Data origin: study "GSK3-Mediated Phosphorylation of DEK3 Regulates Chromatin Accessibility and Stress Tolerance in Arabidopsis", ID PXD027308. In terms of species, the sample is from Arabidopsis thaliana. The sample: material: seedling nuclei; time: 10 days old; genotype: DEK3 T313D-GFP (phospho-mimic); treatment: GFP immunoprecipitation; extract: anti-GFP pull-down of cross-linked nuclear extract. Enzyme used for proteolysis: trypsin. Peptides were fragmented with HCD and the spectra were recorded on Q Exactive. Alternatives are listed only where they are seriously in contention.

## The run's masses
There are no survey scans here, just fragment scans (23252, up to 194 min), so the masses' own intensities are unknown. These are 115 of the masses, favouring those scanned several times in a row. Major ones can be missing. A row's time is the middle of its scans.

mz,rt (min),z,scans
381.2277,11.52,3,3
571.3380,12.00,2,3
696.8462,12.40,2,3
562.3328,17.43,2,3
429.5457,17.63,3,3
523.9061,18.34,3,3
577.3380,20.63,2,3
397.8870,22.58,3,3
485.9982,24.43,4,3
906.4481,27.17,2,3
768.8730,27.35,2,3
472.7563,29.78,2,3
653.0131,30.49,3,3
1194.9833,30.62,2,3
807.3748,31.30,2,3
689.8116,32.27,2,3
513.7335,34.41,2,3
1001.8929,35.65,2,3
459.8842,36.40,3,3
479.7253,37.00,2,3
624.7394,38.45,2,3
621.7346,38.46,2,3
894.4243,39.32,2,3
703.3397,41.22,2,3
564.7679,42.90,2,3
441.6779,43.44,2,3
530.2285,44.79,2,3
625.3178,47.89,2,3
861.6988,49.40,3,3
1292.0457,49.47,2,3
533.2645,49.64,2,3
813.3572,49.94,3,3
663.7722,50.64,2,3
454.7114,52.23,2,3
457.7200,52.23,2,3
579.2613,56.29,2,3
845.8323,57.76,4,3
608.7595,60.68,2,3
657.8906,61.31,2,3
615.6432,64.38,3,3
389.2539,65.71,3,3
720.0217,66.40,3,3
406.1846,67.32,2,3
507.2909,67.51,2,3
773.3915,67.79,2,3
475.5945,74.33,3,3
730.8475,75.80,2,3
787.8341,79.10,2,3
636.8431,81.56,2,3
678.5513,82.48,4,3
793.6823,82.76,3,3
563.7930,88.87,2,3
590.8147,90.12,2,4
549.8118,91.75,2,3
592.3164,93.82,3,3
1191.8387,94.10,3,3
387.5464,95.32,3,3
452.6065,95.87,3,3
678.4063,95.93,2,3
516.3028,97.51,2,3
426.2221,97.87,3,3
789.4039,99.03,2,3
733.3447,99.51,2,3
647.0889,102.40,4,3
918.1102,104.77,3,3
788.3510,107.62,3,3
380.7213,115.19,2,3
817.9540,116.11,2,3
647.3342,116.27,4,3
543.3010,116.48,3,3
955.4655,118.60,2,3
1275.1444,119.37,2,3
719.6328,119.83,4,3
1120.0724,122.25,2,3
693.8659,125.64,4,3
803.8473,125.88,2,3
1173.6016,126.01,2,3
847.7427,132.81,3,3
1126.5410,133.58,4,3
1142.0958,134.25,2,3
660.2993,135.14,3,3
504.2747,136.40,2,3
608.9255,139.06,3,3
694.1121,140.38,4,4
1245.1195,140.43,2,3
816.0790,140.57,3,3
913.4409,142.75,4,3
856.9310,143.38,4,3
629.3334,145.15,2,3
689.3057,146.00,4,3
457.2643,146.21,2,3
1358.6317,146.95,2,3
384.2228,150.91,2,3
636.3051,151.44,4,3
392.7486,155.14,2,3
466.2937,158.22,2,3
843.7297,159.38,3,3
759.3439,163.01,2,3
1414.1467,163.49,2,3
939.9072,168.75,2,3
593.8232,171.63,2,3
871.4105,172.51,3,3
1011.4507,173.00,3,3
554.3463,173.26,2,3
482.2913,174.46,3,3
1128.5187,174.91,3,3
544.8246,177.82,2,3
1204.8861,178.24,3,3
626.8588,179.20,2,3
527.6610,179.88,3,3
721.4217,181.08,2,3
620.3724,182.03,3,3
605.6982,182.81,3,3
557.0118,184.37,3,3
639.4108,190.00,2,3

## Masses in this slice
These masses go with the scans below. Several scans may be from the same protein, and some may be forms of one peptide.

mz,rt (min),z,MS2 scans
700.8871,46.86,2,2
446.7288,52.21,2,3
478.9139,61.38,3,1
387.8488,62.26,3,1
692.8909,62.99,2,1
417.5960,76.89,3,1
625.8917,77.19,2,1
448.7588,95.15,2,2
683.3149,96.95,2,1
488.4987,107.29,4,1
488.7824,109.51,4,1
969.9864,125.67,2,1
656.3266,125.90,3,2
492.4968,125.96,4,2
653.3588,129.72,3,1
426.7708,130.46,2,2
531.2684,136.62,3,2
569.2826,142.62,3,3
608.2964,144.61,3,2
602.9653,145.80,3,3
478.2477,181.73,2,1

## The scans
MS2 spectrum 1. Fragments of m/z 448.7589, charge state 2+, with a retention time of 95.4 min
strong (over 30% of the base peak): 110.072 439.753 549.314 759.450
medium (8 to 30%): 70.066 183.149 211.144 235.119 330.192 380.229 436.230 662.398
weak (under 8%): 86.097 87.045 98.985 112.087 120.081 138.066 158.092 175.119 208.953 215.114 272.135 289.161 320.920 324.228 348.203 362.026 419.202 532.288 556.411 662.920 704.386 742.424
What each peak is: 175.119 is y_1 +R | 289.161 is y_3 +GG | 436.230 is y_4 +F | 549.314 is y_5 +L | 662.398 is y_6 +I | 759.450 is y_7 +P | 380.229 is y_7++ | 235.119 is b_2 +HP | 348.203 is b_3 +I | 158.092 is y_1-NH3 | 215.114 is y_2-NH3 | 272.135 is y_3-NH3 | 419.202 is y_4-NH3 | 532.288 is y_5-NH3 | 742.424 is y_7-NH3 | 330.192 is b_3-H2O | 704.386 is b_7-H2O | 439.753 is prec-H2O++ | 183.149 is int PI-CO | 211.144 is int PI | 324.228 is int PIL | 70.066 is P immonium | 86.097 is L/I immonium | 110.072 is H immonium | 112.087 is R-NH3 immonium | 120.081 is F immonium
Rank 1: HPILFGGR, 99%

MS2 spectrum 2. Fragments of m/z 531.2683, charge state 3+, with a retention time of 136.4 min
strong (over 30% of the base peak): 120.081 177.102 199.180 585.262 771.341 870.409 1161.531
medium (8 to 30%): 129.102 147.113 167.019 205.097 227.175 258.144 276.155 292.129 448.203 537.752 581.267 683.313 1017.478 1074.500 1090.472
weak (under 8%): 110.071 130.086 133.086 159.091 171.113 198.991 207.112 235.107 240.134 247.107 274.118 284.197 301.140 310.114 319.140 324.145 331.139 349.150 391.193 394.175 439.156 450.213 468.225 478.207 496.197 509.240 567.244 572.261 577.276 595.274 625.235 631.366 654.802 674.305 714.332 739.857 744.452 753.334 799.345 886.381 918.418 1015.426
What each peak is: 147.113 is y_1 +K | 276.155 is y_2 +E | 448.203 is y_4 +GD | 585.262 is y_5 +H | 771.341 is y_6 +W | 870.409 is y_7 +V | 1017.478 is y_8 +F | 509.240 is y_8++ | 1074.500 is y_9 +G | 537.752 is y_9++ | 1161.531 is y_10 +S | 581.267 is y_10++ | 654.802 is y_11++ +F | 683.313 is y_12++ +G | 739.857 is y_13++ +L | 227.175 is b_2 +IL | 284.197 is b_3 +G | 129.102 is y_1-H2O | 130.086 is y_1-NH3 | 258.144 is y_2-H2O | 753.334 is y_6-H2O | 572.261 is y_10-H2O++ | 674.305 is y_12-H2O++ | 199.180 is a_2 | 171.113 is int LG | 177.102 is int GF-CO | 205.097 is int GF | 207.112 is int FS-CO | 235.107 is int FS | 274.118 is int GFS-H2O | 292.129 is int GFS | 310.114 is int HGD | 324.145 is int WH | 349.150 is int GFSG | 439.156 is int HGDE | 496.197 is int WHGD | 110.071 is H immonium | 120.081 is F immonium | 159.091 is W immonium
Rank 1: ILGFSGFVWHGDEK, 99%

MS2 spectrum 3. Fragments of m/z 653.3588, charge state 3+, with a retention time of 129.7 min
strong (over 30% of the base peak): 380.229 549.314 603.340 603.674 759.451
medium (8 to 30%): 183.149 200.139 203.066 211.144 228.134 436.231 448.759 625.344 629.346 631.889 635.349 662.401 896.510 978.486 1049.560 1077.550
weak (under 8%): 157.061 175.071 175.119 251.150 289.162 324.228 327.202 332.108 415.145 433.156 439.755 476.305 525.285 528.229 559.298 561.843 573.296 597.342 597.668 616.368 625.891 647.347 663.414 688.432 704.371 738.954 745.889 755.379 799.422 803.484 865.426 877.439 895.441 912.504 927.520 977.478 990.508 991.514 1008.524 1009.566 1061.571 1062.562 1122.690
Compared with scan 1, this peptide measures about 1061.55 Da heavier. Recurring here: that scan's y_1, y_3, y_4, y_5, y_6, y_7 and y_7++.
What each peak is: 175.119 is y_1 +R | 289.162 is y_3 +GG | 436.231 is y_4 +F | 549.314 is y_5 +L | 662.401 is y_6 +I | 759.451 is y_7 +P | 380.229 is y_7++ | 896.510 is y_8 +H | 448.759 is y_8++ | 561.843 is y_10++ +LL | 203.066 is b_2 +SD | 332.108 is b_3 +E | 433.156 is b_4 +T | 1062.562 is b_8 | 415.145 is b_4-H2O | 528.229 is b_5-H2O | 175.071 is a_2 | 183.149 is int PI-CO | 211.144 is int PI | 251.150 is int LH | 324.228 is int PIL
Rank 1: SDETLK(hex)LLHPILFGGR, 80%

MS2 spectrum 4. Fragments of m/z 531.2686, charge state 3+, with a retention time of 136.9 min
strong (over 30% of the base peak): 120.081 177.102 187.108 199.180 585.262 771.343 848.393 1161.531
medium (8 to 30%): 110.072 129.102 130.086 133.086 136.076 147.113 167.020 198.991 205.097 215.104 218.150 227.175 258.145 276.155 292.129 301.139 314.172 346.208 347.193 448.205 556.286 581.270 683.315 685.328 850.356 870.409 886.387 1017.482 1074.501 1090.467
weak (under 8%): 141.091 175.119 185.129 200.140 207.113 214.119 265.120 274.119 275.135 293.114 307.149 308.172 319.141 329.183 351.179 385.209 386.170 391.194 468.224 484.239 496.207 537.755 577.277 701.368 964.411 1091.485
The same precursor as scan 2. The peaks in common include that scan's y_6, y_7, y_8, y_9, y_9++, y_10, y_10++ and y_12++.
What each peak is: 147.113 is y_1 +K | 276.155 is y_2 +E | 448.205 is y_4 +GD | 585.262 is y_5 +H | 771.343 is y_6 +W | 870.409 is y_7 +V | 1017.482 is y_8 +F | 1074.501 is y_9 +G | 537.755 is y_9++ | 1161.531 is y_10 +S | 581.270 is y_10++ | 683.315 is y_12++ +GF | 227.175 is b_2 +IL | 129.102 is y_1-H2O | 130.086 is y_1-NH3 | 258.145 is y_2-H2O | 199.180 is a_2 | 177.102 is int GF-CO | 205.097 is int GF | 274.119 is int GFS-H2O | 292.129 is int GFS | 110.072 is H immonium | 120.081 is F immonium
Rank 1: ILGFSGFVWHGDEK, 99%

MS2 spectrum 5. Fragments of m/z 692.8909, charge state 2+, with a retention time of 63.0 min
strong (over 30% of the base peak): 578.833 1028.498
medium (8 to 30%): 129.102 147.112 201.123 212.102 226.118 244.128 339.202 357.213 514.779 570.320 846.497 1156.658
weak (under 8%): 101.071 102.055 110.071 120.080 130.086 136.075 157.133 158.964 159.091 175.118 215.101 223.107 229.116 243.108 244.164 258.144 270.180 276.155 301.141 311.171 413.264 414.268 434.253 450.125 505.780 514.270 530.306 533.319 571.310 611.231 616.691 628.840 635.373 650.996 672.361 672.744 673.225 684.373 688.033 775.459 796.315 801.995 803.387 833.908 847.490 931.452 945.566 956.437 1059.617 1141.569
What each peak is: 147.112 is y_1 +K | 434.253 is y_3 +MR | 533.319 is y_4 +V | 775.459 is y_6 +NK | 846.497 is y_7 +A | 945.566 is y_8 +V | 1059.617 is y_9 +N | 530.306 is y_9++ | 1156.658 is y_10 +P | 578.833 is y_10++ | 635.373 is y_11++ +I | 229.116 is b_2 +DI | 129.102 is y_1-H2O | 130.086 is y_1-NH3 | 570.320 is y_10-NH3++ | 201.123 is a_2 | 684.373 is prec-NH3++ | 212.102 is int PN | 311.171 is int PNV
Rank 1: DIPNVANKVMRK, 99%

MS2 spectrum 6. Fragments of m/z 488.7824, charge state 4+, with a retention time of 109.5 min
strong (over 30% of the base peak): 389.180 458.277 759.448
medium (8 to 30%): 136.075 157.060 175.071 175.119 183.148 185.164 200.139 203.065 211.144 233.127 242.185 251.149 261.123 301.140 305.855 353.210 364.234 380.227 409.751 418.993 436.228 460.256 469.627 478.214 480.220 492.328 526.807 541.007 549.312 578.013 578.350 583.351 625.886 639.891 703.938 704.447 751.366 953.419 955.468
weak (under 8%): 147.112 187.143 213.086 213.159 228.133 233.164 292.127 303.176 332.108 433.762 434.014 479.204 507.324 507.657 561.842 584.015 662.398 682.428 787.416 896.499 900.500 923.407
What each peak is: 175.119 is y_1 +R | 353.210 is y_6++ | 409.751 is y_7++ +I | 458.277 is y_8++ +P | 305.855 is y_8+++ | 526.807 is y_9++ +H | 583.351 is y_10++ +L | 639.891 is y_11++ +L | 703.938 is y_12++ +K | 469.627 is y_12+++ | 507.324 is y_13+++ +L | 541.007 is y_14+++ +T | 584.015 is y_15+++ +E | 203.065 is b_2 +SD | 332.108 is b_3 +E | 787.416 is b_7 | 900.500 is b_8 +L | 175.071 is a_2 | 364.234 is int LLH | 492.328 is int KLLH | 507.657 is y_13+++ isotope
Rank 1: SDETLKLLHPILFGGRR, 99%

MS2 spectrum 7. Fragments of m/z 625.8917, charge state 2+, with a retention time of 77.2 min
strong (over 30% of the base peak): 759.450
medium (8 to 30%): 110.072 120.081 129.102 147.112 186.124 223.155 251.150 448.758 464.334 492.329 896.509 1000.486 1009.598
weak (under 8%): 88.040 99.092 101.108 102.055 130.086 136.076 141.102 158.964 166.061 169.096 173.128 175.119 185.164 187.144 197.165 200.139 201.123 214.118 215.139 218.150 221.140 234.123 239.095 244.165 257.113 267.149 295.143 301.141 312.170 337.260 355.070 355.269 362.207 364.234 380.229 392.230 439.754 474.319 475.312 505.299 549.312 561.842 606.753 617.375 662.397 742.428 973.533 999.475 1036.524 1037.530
Relative to scan 1, the neutral mass is about 354.27 Da heavier. Recurring here: scan 1's y_1, y_5, y_6, y_7 and y_7++.
What each peak is: 175.119 is y_1 +R | 549.312 is y_5 | 662.397 is y_6 +I | 759.450 is y_7 +P | 380.229 is y_7++ | 896.509 is y_8 +H | 448.758 is y_8++ | 1009.598 is y_9 +L | 505.299 is y_9++ | 561.842 is y_10++ +L | 355.269 is b_3 +KLL | 492.329 is b_4 +H | 742.428 is y_7-NH3 | 337.260 is b_3-H2O | 474.319 is b_4-H2O | 101.108 is a_1 | 464.334 is a_4 | 617.375 is prec-NH3++ | 223.155 is int LH-CO | 251.150 is int LH | 364.234 is int LLH | 110.072 is H immonium | 120.081 is F immonium
Rank 1: KLLHPILFGGR, 99%

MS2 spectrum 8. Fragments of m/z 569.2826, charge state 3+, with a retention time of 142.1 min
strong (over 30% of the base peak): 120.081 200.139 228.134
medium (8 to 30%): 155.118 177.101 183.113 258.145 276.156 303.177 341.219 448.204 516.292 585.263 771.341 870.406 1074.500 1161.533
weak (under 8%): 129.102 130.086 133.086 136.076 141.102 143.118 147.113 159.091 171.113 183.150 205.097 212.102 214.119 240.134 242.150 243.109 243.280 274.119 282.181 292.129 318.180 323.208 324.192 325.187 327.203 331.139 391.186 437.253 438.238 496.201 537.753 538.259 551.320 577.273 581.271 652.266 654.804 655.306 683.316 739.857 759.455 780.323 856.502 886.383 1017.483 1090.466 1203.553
Against scan 4, the neutral mass is about 114.04 Da heavier. Recurring here: scan 4's y_6, y_7, y_8, y_9, y_9++, y_10, y_10++ and y_12++. Shifted by that mass: scan 4's b_2 to 341.219 (b_3 here).
What each peak is: 147.113 is y_1 +K | 276.156 is y_2 +E | 391.186 is y_3 +D | 448.204 is y_4 +G | 585.263 is y_5 +H | 771.341 is y_6 +W | 870.406 is y_7 +V | 1017.483 is y_8 +F | 1074.500 is y_9 +G | 537.753 is y_9++ | 1161.533 is y_10 +S | 581.271 is y_10++ | 654.804 is y_11++ +F | 683.316 is y_12++ +G | 739.857 is y_13++ +L | 228.134 is b_2 +NI | 341.219 is b_3 +L | 129.102 is y_1-H2O | 130.086 is y_1-NH3 | 258.145 is y_2-H2O | 323.208 is b_3-H2O | 324.192 is b_3-NH3 | 200.139 is a_2 | 143.118 is int LG-CO | 171.113 is int LG | 177.101 is int GF-CO | 205.097 is int GF | 274.119 is int GFS-H2O | 292.129 is int GFS | 318.180 is int LGF | 120.081 is F immonium | 159.091 is W immonium | 538.259 is y_9++ isotope | 655.306 is y_11++ isotope
Rank 1: NILGFSGFVWHGDEK, 99%

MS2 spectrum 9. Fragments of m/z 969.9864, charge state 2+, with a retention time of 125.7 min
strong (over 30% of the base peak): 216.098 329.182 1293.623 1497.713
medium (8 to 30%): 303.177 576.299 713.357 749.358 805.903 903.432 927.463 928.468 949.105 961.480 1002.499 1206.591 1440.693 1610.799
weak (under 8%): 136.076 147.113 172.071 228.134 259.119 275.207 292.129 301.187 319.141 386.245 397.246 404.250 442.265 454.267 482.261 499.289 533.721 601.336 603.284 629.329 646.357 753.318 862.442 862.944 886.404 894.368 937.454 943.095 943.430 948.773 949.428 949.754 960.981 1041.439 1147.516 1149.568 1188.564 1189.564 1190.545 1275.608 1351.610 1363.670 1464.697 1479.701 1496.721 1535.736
What each peak is: 147.113 is y_1 +K | 275.207 is y_2 +K | 404.250 is y_3 +E | 576.299 is y_5 +GD | 713.357 is y_6 +H | 903.432 is y_7 +W(kyn) | 1002.499 is y_8 +V | 1149.568 is y_9 +F | 1206.591 is y_10 +G | 1293.623 is y_11 +S | 1440.693 is y_12 +F | 1497.713 is y_13 +G | 749.358 is y_13++ | 1610.799 is y_14 +L | 805.903 is y_14++ | 862.442 is y_15++ +I | 216.098 is b_2 +TN | 329.182 is b_3 +I | 442.265 is b_4 +L | 499.289 is b_5 +G | 646.357 is b_6 +F | 1363.670 is b_12 | 1535.736 is b_14 +GD | 886.404 is y_7-NH3 | 1189.564 is y_10-NH3 | 1275.608 is y_11-H2O | 1479.701 is y_13-H2O | 482.261 is b_5-NH3 | 629.329 is b_6-NH3 | 301.187 is a_3 | 960.981 is prec-H2O++ | 961.480 is prec-NH3++ | 228.134 is int NI | 292.129 is int GFS | 862.944 is y_15++ isotope
Rank 1: TNILGFSGFVW(kyn)HGDEKK, 90%

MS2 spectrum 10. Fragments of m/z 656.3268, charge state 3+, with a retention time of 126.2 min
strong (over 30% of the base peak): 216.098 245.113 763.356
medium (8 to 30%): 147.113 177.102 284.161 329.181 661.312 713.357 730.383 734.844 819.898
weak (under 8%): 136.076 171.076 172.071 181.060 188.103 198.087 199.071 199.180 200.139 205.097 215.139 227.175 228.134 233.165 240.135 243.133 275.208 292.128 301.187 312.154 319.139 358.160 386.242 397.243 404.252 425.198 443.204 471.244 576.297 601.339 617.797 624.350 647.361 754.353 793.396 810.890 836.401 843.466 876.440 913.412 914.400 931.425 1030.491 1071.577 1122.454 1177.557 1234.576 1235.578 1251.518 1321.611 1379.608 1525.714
Against scan 9, this peptide measures about 28.00 Da heavier. Recurring here: that scan's b_2, b_3, y_1, y_2, y_3, y_5 and y_6. Moved by the same mass: that scan's y_7 to 931.425, y_8 to 1030.491, y_9 to 1177.557, y_10 to 1234.576, y_11 to 1321.611.
What each peak is: 147.113 is y_1 +K | 275.208 is y_2 +K | 404.252 is y_3 +E | 576.297 is y_5 +GD | 713.357 is y_6 +H | 931.425 is y_7 +W(diox) | 1030.491 is y_8 +V | 1177.557 is y_9 +F | 1234.576 is y_10 +G | 617.797 is y_10++ | 1321.611 is y_11 +S | 661.312 is y_11++ | 734.844 is y_12++ +F | 1525.714 is y_13 +G | 763.356 is y_13++ | 819.898 is y_14++ +L | 876.440 is y_15++ +I | 216.098 is b_2 +TN | 329.181 is b_3 +I | 386.242 is y_3-H2O | 913.412 is y_7-H2O | 914.400 is y_7-NH3 | 754.353 is y_13-H2O++ | 810.890 is y_14-H2O++ | 198.087 is b_2-H2O | 199.071 is b_2-NH3 | 312.154 is b_3-NH3 | 188.103 is a_2 | 301.187 is a_3 | 177.102 is int GF-CO | 199.180 is int IL-CO | 200.139 is int NI-CO | 205.097 is int GF | 227.175 is int IL | 228.134 is int NI | 292.128 is int GFS | 1235.578 is y_10 isotope
Rank 1: TNILGFSGFVW(diox)HGDEKK, 90%

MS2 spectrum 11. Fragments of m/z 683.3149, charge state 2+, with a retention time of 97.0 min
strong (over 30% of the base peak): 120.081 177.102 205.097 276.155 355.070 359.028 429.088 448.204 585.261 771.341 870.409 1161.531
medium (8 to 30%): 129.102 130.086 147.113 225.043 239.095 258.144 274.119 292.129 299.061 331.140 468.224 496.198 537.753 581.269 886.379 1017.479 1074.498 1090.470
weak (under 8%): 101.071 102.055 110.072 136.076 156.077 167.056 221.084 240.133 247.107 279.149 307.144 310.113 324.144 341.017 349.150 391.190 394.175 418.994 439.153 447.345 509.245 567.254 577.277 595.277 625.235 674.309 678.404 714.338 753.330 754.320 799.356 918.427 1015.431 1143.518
Against scan 2, the neutral mass is about 226.17 Da lighter. Recurring here: scan 2's y_6, y_7, y_8, y_8++, y_9, y_9++, y_10 and y_10++.
What each peak is: 147.113 is y_1 +K | 276.155 is y_2 +E | 448.204 is y_4 +GD | 585.261 is y_5 +H | 771.341 is y_6 +W | 870.409 is y_7 +V | 1017.479 is y_8 +F | 509.245 is y_8++ | 1074.498 is y_9 +G | 537.753 is y_9++ | 1161.531 is y_10 +S | 581.269 is y_10++ | 205.097 is b_2 +GF | 292.129 is b_3 +S | 349.150 is b_4 +G | 918.427 is b_8 | 1090.470 is b_10 +GD | 129.102 is y_1-H2O | 130.086 is y_1-NH3 | 258.144 is y_2-H2O | 567.254 is y_5-H2O | 753.330 is y_6-H2O | 754.320 is y_6-NH3 | 1143.518 is y_10-H2O | 274.119 is b_3-H2O | 331.140 is b_4-H2O | 577.277 is b_6-H2O | 177.102 is a_2 | 674.309 is prec-H2O++ | 310.113 is int HGD | 324.144 is int WH | 102.055 is E immonium | 110.072 is H immonium | 120.081 is F immonium
Rank 1: GFSGFVWHGDEK, 99%

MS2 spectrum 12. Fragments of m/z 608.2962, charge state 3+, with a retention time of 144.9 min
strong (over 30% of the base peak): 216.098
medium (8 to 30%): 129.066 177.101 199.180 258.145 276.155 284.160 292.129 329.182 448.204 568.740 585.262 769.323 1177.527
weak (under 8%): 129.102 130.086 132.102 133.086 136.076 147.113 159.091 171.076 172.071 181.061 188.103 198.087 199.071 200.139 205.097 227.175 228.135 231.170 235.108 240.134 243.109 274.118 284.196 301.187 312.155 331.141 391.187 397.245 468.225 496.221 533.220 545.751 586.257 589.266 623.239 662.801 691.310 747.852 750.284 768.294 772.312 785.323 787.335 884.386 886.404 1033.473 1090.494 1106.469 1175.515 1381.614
Against scan 8, the neutral mass is about 117.04 Da heavier. Shared peaks include that scan's y_1, y_2, y_4 and y_5.
What each peak is: 147.113 is y_1 +K | 276.155 is y_2 +E | 448.204 is y_4 +GD | 585.262 is y_5 +H | 787.335 is y_6 +W(ox) | 886.404 is y_7 +V | 1033.473 is y_8 +F | 1090.494 is y_9 +G | 545.751 is y_9++ | 1177.527 is y_10 +S | 589.266 is y_10++ | 662.801 is y_11++ +F | 1381.614 is y_12 +G | 691.310 is y_12++ | 747.852 is y_13++ +L | 216.098 is b_2 +TN | 329.182 is b_3 +I | 129.102 is y_1-H2O | 130.086 is y_1-NH3 | 258.145 is y_2-H2O | 769.323 is y_6-H2O | 198.087 is b_2-H2O | 199.071 is b_2-NH3 | 312.155 is b_3-NH3 | 188.103 is a_2 | 301.187 is a_3 | 177.101 is int GF-CO | 199.180 is int IL-CO | 200.139 is int NI-CO | 205.097 is int GF | 227.175 is int IL | 228.135 is int NI | 235.108 is int FS | 274.118 is int GFS-H2O | 284.196 is int ILG | 292.129 is int GFS | 159.091 is W immonium
Rank 1: TNILGFSGFVW(ox)HGDEK, 90%

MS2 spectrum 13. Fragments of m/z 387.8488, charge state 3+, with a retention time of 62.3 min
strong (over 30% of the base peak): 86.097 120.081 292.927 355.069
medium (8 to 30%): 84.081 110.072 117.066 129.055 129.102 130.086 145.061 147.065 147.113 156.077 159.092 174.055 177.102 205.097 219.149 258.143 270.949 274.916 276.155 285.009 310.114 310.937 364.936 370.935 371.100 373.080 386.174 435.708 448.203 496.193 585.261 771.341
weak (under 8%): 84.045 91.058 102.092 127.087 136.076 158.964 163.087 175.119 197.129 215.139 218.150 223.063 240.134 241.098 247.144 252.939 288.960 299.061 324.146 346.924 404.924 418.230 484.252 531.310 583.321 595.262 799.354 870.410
Relative to scan 11, the neutral mass is about 204.09 Da lighter. The peaks in common include that scan's y_1, y_2, y_4, y_5, y_6 and y_7. Shifted by that mass, divided by the ion's charge: that scan's b_4 to 145.061 (b_2 here), y_9++ to 435.708 (y_7++ here).
What each peak is: 147.113 is y_1 +K | 276.155 is y_2 +E | 448.203 is y_4 +GD | 585.261 is y_5 +H | 771.341 is y_6 +W | 386.174 is y_6++ | 870.410 is y_7 +V | 435.708 is y_7++ | 145.061 is b_2 +SG | 129.102 is y_1-H2O | 130.086 is y_1-NH3 | 258.143 is y_2-H2O | 117.066 is a_2 | 310.114 is int HGD | 496.193 is int WHGD | 84.045 is E-H2O immonium | 84.081 is K-NH3 immonium | 110.072 is H immonium | 120.081 is F immonium | 159.092 is W immonium
Rank 1: SGFVWHGDEK, 99%

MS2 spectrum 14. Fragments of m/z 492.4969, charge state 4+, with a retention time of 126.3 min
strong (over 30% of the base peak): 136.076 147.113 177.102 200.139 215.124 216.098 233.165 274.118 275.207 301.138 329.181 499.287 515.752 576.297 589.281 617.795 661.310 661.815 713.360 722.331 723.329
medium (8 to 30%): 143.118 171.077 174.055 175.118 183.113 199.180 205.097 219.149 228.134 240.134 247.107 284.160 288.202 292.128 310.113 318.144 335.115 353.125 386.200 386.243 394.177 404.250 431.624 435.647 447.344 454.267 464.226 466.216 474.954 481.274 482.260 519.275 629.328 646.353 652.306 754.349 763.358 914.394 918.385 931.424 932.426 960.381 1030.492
Same neutral mass as scan 10, in a different charge state and at about the same time. The peaks in common include that scan's y_3, y_5, y_6, y_7, y_8, y_10++, y_11++ and y_13++.
What each peak is: 147.113 is y_1 +K | 275.207 is y_2 +K | 404.250 is y_3 +E | 519.275 is y_4 +D | 576.297 is y_5 +G | 713.360 is y_6 +H | 931.424 is y_7 +W(diox) | 466.216 is y_7++ | 1030.492 is y_8 +V | 515.752 is y_8++ | 589.281 is y_9++ +F | 617.795 is y_10++ +G | 661.310 is y_11++ +S | 763.358 is y_13++ +GF | 216.098 is b_2 +TN | 329.181 is b_3 +I | 499.287 is b_5 +LG | 646.353 is b_6 +F | 386.243 is y_3-H2O | 914.394 is y_7-NH3 | 652.306 is y_11-H2O++ | 754.349 is y_13-H2O++ | 481.274 is b_5-H2O | 482.260 is b_5-NH3 | 629.328 is b_6-NH3 | 177.102 is int GF-CO | 200.139 is int NI-CO | 205.097 is int GF | 228.134 is int NI | 274.118 is int GFS-H2O | 292.128 is int GFS | 310.113 is int HGD | 318.144 is int VW(diox) | 661.815 is y_11++ isotope | 932.426 is y_7 isotope
Rank 1: TNILGFSGFVW(diox)HGDEKK, 90%

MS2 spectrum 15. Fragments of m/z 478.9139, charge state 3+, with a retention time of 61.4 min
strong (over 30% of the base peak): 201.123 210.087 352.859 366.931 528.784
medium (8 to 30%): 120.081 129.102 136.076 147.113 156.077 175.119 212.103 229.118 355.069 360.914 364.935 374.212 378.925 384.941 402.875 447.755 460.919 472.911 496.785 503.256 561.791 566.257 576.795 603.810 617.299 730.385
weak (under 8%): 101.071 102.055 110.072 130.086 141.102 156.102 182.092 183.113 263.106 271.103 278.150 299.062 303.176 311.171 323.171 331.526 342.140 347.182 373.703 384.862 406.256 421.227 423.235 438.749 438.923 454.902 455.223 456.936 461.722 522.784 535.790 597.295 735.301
What each peak is: no assignments
Rank 1: no peptide assigned

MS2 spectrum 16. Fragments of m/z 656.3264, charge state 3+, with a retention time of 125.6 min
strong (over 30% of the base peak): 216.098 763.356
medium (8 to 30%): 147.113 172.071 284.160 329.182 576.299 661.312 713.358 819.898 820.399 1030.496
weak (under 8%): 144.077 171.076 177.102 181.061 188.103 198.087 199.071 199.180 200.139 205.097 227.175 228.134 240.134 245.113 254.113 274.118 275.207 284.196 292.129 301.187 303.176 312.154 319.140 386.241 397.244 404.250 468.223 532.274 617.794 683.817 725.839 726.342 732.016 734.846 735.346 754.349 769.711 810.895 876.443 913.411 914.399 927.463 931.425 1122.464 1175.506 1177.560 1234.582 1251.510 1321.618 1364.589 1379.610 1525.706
Same neutral mass as scan 14, at another charge. Recurring here: that scan's y_3, y_5, y_6, y_7, y_8, y_10++, y_11++ and y_13++.
What each peak is: 147.113 is y_1 +K | 275.207 is y_2 +K | 404.250 is y_3 +E | 576.299 is y_5 +GD | 713.358 is y_6 +H | 931.425 is y_7 +W(diox) | 1030.496 is y_8 +V | 1177.560 is y_9 +F | 1234.582 is y_10 +G | 617.794 is y_10++ | 1321.618 is y_11 +S | 661.312 is y_11++ | 734.846 is y_12++ +F | 1525.706 is y_13 +G | 763.356 is y_13++ | 819.898 is y_14++ +L | 876.443 is y_15++ +I | 216.098 is b_2 +TN | 329.182 is b_3 +I | 386.241 is y_3-H2O | 913.411 is y_7-H2O | 914.399 is y_7-NH3 | 725.839 is y_12-H2O++ | 754.349 is y_13-H2O++ | 810.895 is y_14-H2O++ | 198.087 is b_2-H2O | 199.071 is b_2-NH3 | 312.154 is b_3-NH3 | 188.103 is a_2 | 301.187 is a_3 | 177.102 is int GF-CO | 199.180 is int IL-CO | 200.139 is int NI-CO | 205.097 is int GF | 227.175 is int IL | 228.134 is int NI | 274.118 is int GFS-H2O | 284.196 is int ILG | 292.129 is int GFS | 726.342 is y_12-H2O++ isotope | 735.346 is y_12++ isotope | 820.399 is y_14++ isotope
Rank 1: TNILGFSGFVW(diox)HGDEKK, 90%

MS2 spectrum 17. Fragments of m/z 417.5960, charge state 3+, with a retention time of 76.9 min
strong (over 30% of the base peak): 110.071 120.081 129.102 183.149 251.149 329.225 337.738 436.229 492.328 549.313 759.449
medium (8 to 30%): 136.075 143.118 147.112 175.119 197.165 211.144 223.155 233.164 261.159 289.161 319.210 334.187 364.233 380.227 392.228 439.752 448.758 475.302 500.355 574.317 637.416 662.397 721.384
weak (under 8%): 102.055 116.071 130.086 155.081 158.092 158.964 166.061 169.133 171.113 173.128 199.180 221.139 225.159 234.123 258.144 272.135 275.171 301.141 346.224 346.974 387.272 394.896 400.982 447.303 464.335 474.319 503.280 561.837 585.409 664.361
The same neutral mass as scan 7, at another charge and at about the same time. The peaks in common include that scan's b_4, y_1, y_5, y_6, y_7, y_7++, y_8++ and y_10++.
What each peak is: 175.119 is y_1 +R | 289.161 is y_3 +GG | 436.229 is y_4 +F | 549.313 is y_5 +L | 662.397 is y_6 +I | 759.449 is y_7 +P | 380.227 is y_7++ | 448.758 is y_8++ +H | 561.837 is y_10++ +LL | 492.328 is b_4 | 158.092 is y_1-NH3 | 272.135 is y_3-NH3 | 225.159 is b_2-NH3 | 169.133 is b_3-H2O++ | 474.319 is b_4-H2O | 475.302 is b_4-NH3 | 464.335 is a_4 | 183.149 is int PI-CO | 211.144 is int PI | 223.155 is int LH-CO | 233.164 is int LF-CO | 251.149 is int LH | 261.159 is int LF | 364.233 is int LLH | 110.071 is H immonium | 120.081 is F immonium
Rank 1: KLLHPILFGGR, 99%

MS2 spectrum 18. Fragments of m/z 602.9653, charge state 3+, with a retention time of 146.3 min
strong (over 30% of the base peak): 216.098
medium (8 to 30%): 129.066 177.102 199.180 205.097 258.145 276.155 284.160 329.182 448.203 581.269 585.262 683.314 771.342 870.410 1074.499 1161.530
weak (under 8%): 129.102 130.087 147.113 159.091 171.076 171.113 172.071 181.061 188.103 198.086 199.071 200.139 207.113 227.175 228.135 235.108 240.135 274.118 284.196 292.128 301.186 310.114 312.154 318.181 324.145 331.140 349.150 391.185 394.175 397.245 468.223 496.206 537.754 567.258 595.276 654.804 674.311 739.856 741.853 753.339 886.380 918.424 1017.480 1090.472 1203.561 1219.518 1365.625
Relative to scan 12, the neutral mass is about 15.99 Da lighter. The peaks in common include that scan's b_2, b_3, y_1, y_2, y_4 and y_5. Shifted by that mass, divided by the ion's charge: scan 12's y_6 to 771.342, y_7 to 870.410, y_8 to 1017.480, y_9 to 1074.499, y_9++ to 537.754.
What each peak is: 147.113 is y_1 +K | 276.155 is y_2 +E | 391.185 is y_3 +D | 448.203 is y_4 +G | 585.262 is y_5 +H | 771.342 is y_6 +W | 870.410 is y_7 +V | 1017.480 is y_8 +F | 1074.499 is y_9 +G | 537.754 is y_9++ | 1161.530 is y_10 +S | 581.269 is y_10++ | 654.804 is y_11++ +F | 1365.625 is y_12 +G | 683.314 is y_12++ | 739.856 is y_13++ +L | 216.098 is b_2 +TN | 329.182 is b_3 +I | 129.102 is y_1-H2O | 130.087 is y_1-NH3 | 258.145 is y_2-H2O | 567.258 is y_5-H2O | 674.311 is y_12-H2O++ | 198.086 is b_2-H2O | 199.071 is b_2-NH3 | 312.154 is b_3-NH3 | 188.103 is a_2 | 301.186 is a_3 | 171.113 is int LG | 177.102 is int GF-CO | 199.180 is int IL-CO | 200.139 is int NI-CO | 205.097 is int GF | 207.113 is int FS-CO | 227.175 is int IL | 228.135 is int NI | 235.108 is int FS | 274.118 is int GFS-H2O | 284.196 is int ILG | 292.128 is int GFS | 310.114 is int HGD | 318.181 is int LGF | 324.145 is int WH | 349.150 is int GFSG | 159.091 is W immonium
Rank 1: TNILGFSGFVWHGDEK, 99%

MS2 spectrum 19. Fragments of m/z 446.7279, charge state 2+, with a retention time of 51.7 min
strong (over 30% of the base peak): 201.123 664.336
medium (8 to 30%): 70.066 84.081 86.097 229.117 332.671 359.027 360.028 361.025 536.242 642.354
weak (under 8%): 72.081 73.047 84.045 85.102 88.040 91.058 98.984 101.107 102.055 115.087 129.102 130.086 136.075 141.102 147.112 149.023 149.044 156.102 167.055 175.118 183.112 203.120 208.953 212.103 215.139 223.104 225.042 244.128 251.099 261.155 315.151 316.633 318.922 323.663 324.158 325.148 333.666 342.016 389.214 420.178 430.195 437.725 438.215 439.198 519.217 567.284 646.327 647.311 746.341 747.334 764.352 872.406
What each peak is: no assignments
Rank 1: none found

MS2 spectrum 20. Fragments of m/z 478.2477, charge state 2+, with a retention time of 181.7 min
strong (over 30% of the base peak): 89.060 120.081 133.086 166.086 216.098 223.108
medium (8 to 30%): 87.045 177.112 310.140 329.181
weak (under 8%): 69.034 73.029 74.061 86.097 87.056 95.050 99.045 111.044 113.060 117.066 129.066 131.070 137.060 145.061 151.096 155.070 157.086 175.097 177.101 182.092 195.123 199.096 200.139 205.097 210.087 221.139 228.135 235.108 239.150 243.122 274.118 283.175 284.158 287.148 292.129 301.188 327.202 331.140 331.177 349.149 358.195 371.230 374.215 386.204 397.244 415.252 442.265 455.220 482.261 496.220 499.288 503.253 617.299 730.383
Relative to scan 18, this peptide measures about 851.39 Da lighter. The peaks in common include that scan's b_2 and b_3. Moved by the same mass: that scan's y_8 to 166.086 (y_1 here), y_9 to 223.108 (y_2 here), y_10 to 310.140 (y_3 here).
What each peak is: 166.086 is y_1 +F | 223.108 is y_2 +G | 310.140 is y_3 +S | 216.098 is b_2 +TN | 329.181 is b_3 +I | 442.265 is b_4 +L | 499.288 is b_5 +G | 205.097 is y_2-H2O | 292.129 is y_3-H2O | 496.220 is y_5-H2O | 482.261 is b_5-NH3 | 74.061 is a_1 | 301.188 is a_3 | 117.066 is int SG-CO | 145.061 is int SG | 200.139 is int NI-CO | 228.135 is int NI | 235.108 is int FS | 349.149 is int GFSG | 86.097 is L/I immonium | 87.056 is N immonium | 120.081 is F immonium
Rank 1: TNILGFSGF, 99%

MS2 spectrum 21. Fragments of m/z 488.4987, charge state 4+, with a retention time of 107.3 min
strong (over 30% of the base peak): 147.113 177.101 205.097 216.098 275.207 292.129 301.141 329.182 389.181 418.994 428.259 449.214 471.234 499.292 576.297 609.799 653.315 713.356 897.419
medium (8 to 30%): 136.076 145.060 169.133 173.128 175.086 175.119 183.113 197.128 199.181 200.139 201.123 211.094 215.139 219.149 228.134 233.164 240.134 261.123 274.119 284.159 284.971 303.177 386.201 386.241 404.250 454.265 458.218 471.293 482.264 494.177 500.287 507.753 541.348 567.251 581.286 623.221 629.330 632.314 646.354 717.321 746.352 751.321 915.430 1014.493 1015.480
Compared with scan 12, the neutral mass is about 128.10 Da heavier. The peaks in common include that scan's b_2, b_3 and y_1. Moved by the same mass: that scan's y_2 to 404.250 (y_3 here), y_4 to 576.297 (y_5 here), y_5 to 713.356 (y_6 here), y_6 to 915.430 (y_7 here), y_7 to 1014.493 (y_8 here).
What each peak is: 147.113 is y_1 +K | 275.207 is y_2 +K | 404.250 is y_3 +E | 576.297 is y_5 +GD | 713.356 is y_6 +H | 915.430 is y_7 +W(ox) | 458.218 is y_7++ | 1014.493 is y_8 +V | 507.753 is y_8++ | 581.286 is y_9++ +F | 609.799 is y_10++ +G | 653.315 is y_11++ +S | 216.098 is b_2 +TN | 329.182 is b_3 +I | 646.354 is b_6 +LGF | 386.241 is y_3-H2O | 897.419 is y_7-H2O | 449.214 is y_7-H2O++ | 746.352 is y_13-H2O++ | 482.264 is b_5-NH3 | 629.330 is b_6-NH3 | 145.060 is int SG | 177.101 is int GF-CO | 200.139 is int NI-CO | 205.097 is int GF | 228.134 is int NI | 274.119 is int GFS-H2O | 292.129 is int GFS
Rank 1: TNILGFSGFVW(ox)HGDEKK, 90%

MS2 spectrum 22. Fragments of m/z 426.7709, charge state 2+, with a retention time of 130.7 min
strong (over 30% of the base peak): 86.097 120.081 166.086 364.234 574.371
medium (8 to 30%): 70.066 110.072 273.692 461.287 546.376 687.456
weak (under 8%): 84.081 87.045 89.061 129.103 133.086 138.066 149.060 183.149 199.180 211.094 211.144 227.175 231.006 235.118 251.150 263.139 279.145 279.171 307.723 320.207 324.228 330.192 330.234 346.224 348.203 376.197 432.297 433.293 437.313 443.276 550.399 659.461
What each peak is: 166.086 is y_1 +F | 279.171 is y_2 +L | 227.175 is b_2 +LL | 364.234 is b_3 +H | 461.287 is b_4 +P | 574.371 is b_5 +I | 687.456 is b_6 +L | 346.224 is b_3-H2O | 443.276 is b_4-H2O | 199.180 is a_2 | 433.293 is a_4 | 546.376 is a_5 | 659.461 is a_6 | 183.149 is int PI-CO | 211.144 is int PI | 235.118 is int HP | 251.150 is int LH | 324.228 is int PIL | 348.203 is int LHP | 70.066 is P immonium | 86.097 is L/I immonium | 110.072 is H immonium | 120.081 is F immonium
Rank 1: LLHPILF, 95%

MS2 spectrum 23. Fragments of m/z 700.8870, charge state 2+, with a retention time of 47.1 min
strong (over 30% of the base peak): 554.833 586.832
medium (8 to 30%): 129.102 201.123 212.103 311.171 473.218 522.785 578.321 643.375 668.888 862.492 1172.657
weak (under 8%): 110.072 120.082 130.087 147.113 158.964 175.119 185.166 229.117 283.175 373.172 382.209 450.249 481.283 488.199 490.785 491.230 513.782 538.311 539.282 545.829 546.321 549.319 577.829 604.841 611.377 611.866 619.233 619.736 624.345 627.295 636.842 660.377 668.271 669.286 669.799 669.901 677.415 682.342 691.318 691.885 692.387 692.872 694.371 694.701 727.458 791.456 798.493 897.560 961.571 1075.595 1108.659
Against scan 5, this peptide measures about 15.99 Da heavier. The peaks in common include scan 5's b_2 and y_1. Moved by the same mass: that scan's y_3 to 450.249, y_4 to 549.319, y_6 to 791.456, y_7 to 862.492, y_8 to 961.571.
What each peak is: 147.113 is y_1 +K | 450.249 is y_3 +M(ox)R | 549.319 is y_4 +V | 677.415 is y_5 +K | 791.456 is y_6 +N | 862.492 is y_7 +A | 961.571 is y_8 +V | 481.283 is y_8++ | 1075.595 is y_9 +N | 538.311 is y_9++ | 1172.657 is y_10 +P | 586.832 is y_10++ | 643.375 is y_11++ +I | 229.117 is b_2 +DI | 539.282 is b_5 +PNV | 129.102 is y_1-H2O | 130.087 is y_1-NH3 | 727.458 is y_6-CH4SO | 798.493 is y_7-CH4SO | 897.560 is y_8-CH4SO | 1108.659 is y_10-CH4SO | 554.833 is y_10-CH4SO++ | 578.321 is y_10-NH3++ | 611.377 is y_11-CH4SO++ | 201.123 is a_2 | 668.888 is prec-CH4SO++ | 691.885 is prec-H2O++ | 212.103 is int PN | 311.171 is int PNV | 382.209 is int PNVA | 624.345 is int PNVANK
Rank 1: DIPNVANKVM(ox)RK, 99%

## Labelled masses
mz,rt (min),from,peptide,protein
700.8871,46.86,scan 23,DIPNVANKVM(ox)RK,DEK3
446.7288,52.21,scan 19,unlabelled,-
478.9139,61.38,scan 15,unlabelled,-
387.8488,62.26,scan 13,SGFVWHGDEK,DEK3
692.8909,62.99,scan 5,DIPNVANKVMRK,DEK3
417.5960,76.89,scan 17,KLLHPILFGGR,DEK3
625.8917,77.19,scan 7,KLLHPILFGGR,DEK3
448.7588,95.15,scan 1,HPILFGGR,DEK3
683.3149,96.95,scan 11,GFSGFVWHGDEK,DEK3
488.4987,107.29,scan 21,TNILGFSGFVW(ox)HGDEKK,DEK3
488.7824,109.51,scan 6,SDETLKLLHPILFGGRR,DEK3
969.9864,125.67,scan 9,TNILGFSGFVW(kyn)HGDEKK,DEK3
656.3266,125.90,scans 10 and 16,TNILGFSGFVW(diox)HGDEKK,DEK3
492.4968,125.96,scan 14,TNILGFSGFVW(diox)HGDEKK,DEK3
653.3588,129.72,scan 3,SDETLK(hex)LLHPILFGGR (uncertain),"DEK3, if the peptide is right"
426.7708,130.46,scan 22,LLHPILF,DEK3
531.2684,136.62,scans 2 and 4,ILGFSGFVWHGDEK,DEK3
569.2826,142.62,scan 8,NILGFSGFVWHGDEK,DEK3
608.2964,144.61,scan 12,TNILGFSGFVW(ox)HGDEK,DEK3
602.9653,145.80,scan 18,TNILGFSGFVWHGDEK,DEK3
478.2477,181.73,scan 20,TNILGFSGF,DEK3

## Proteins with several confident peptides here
- Scans 1, 2, 4, 5, 6, 7, 8, 9, 10, 11, 12, 13, 14, 16, 17, 18, 20, 21, 22 and 23: 12 peptides of DEK domain-containing chromatin-associated protein 3 (DEK3, Q9SUA1). These scans cover residues 353-364, 366-382 and 390-406 of its 763 residues. Scan 3 may belong here too.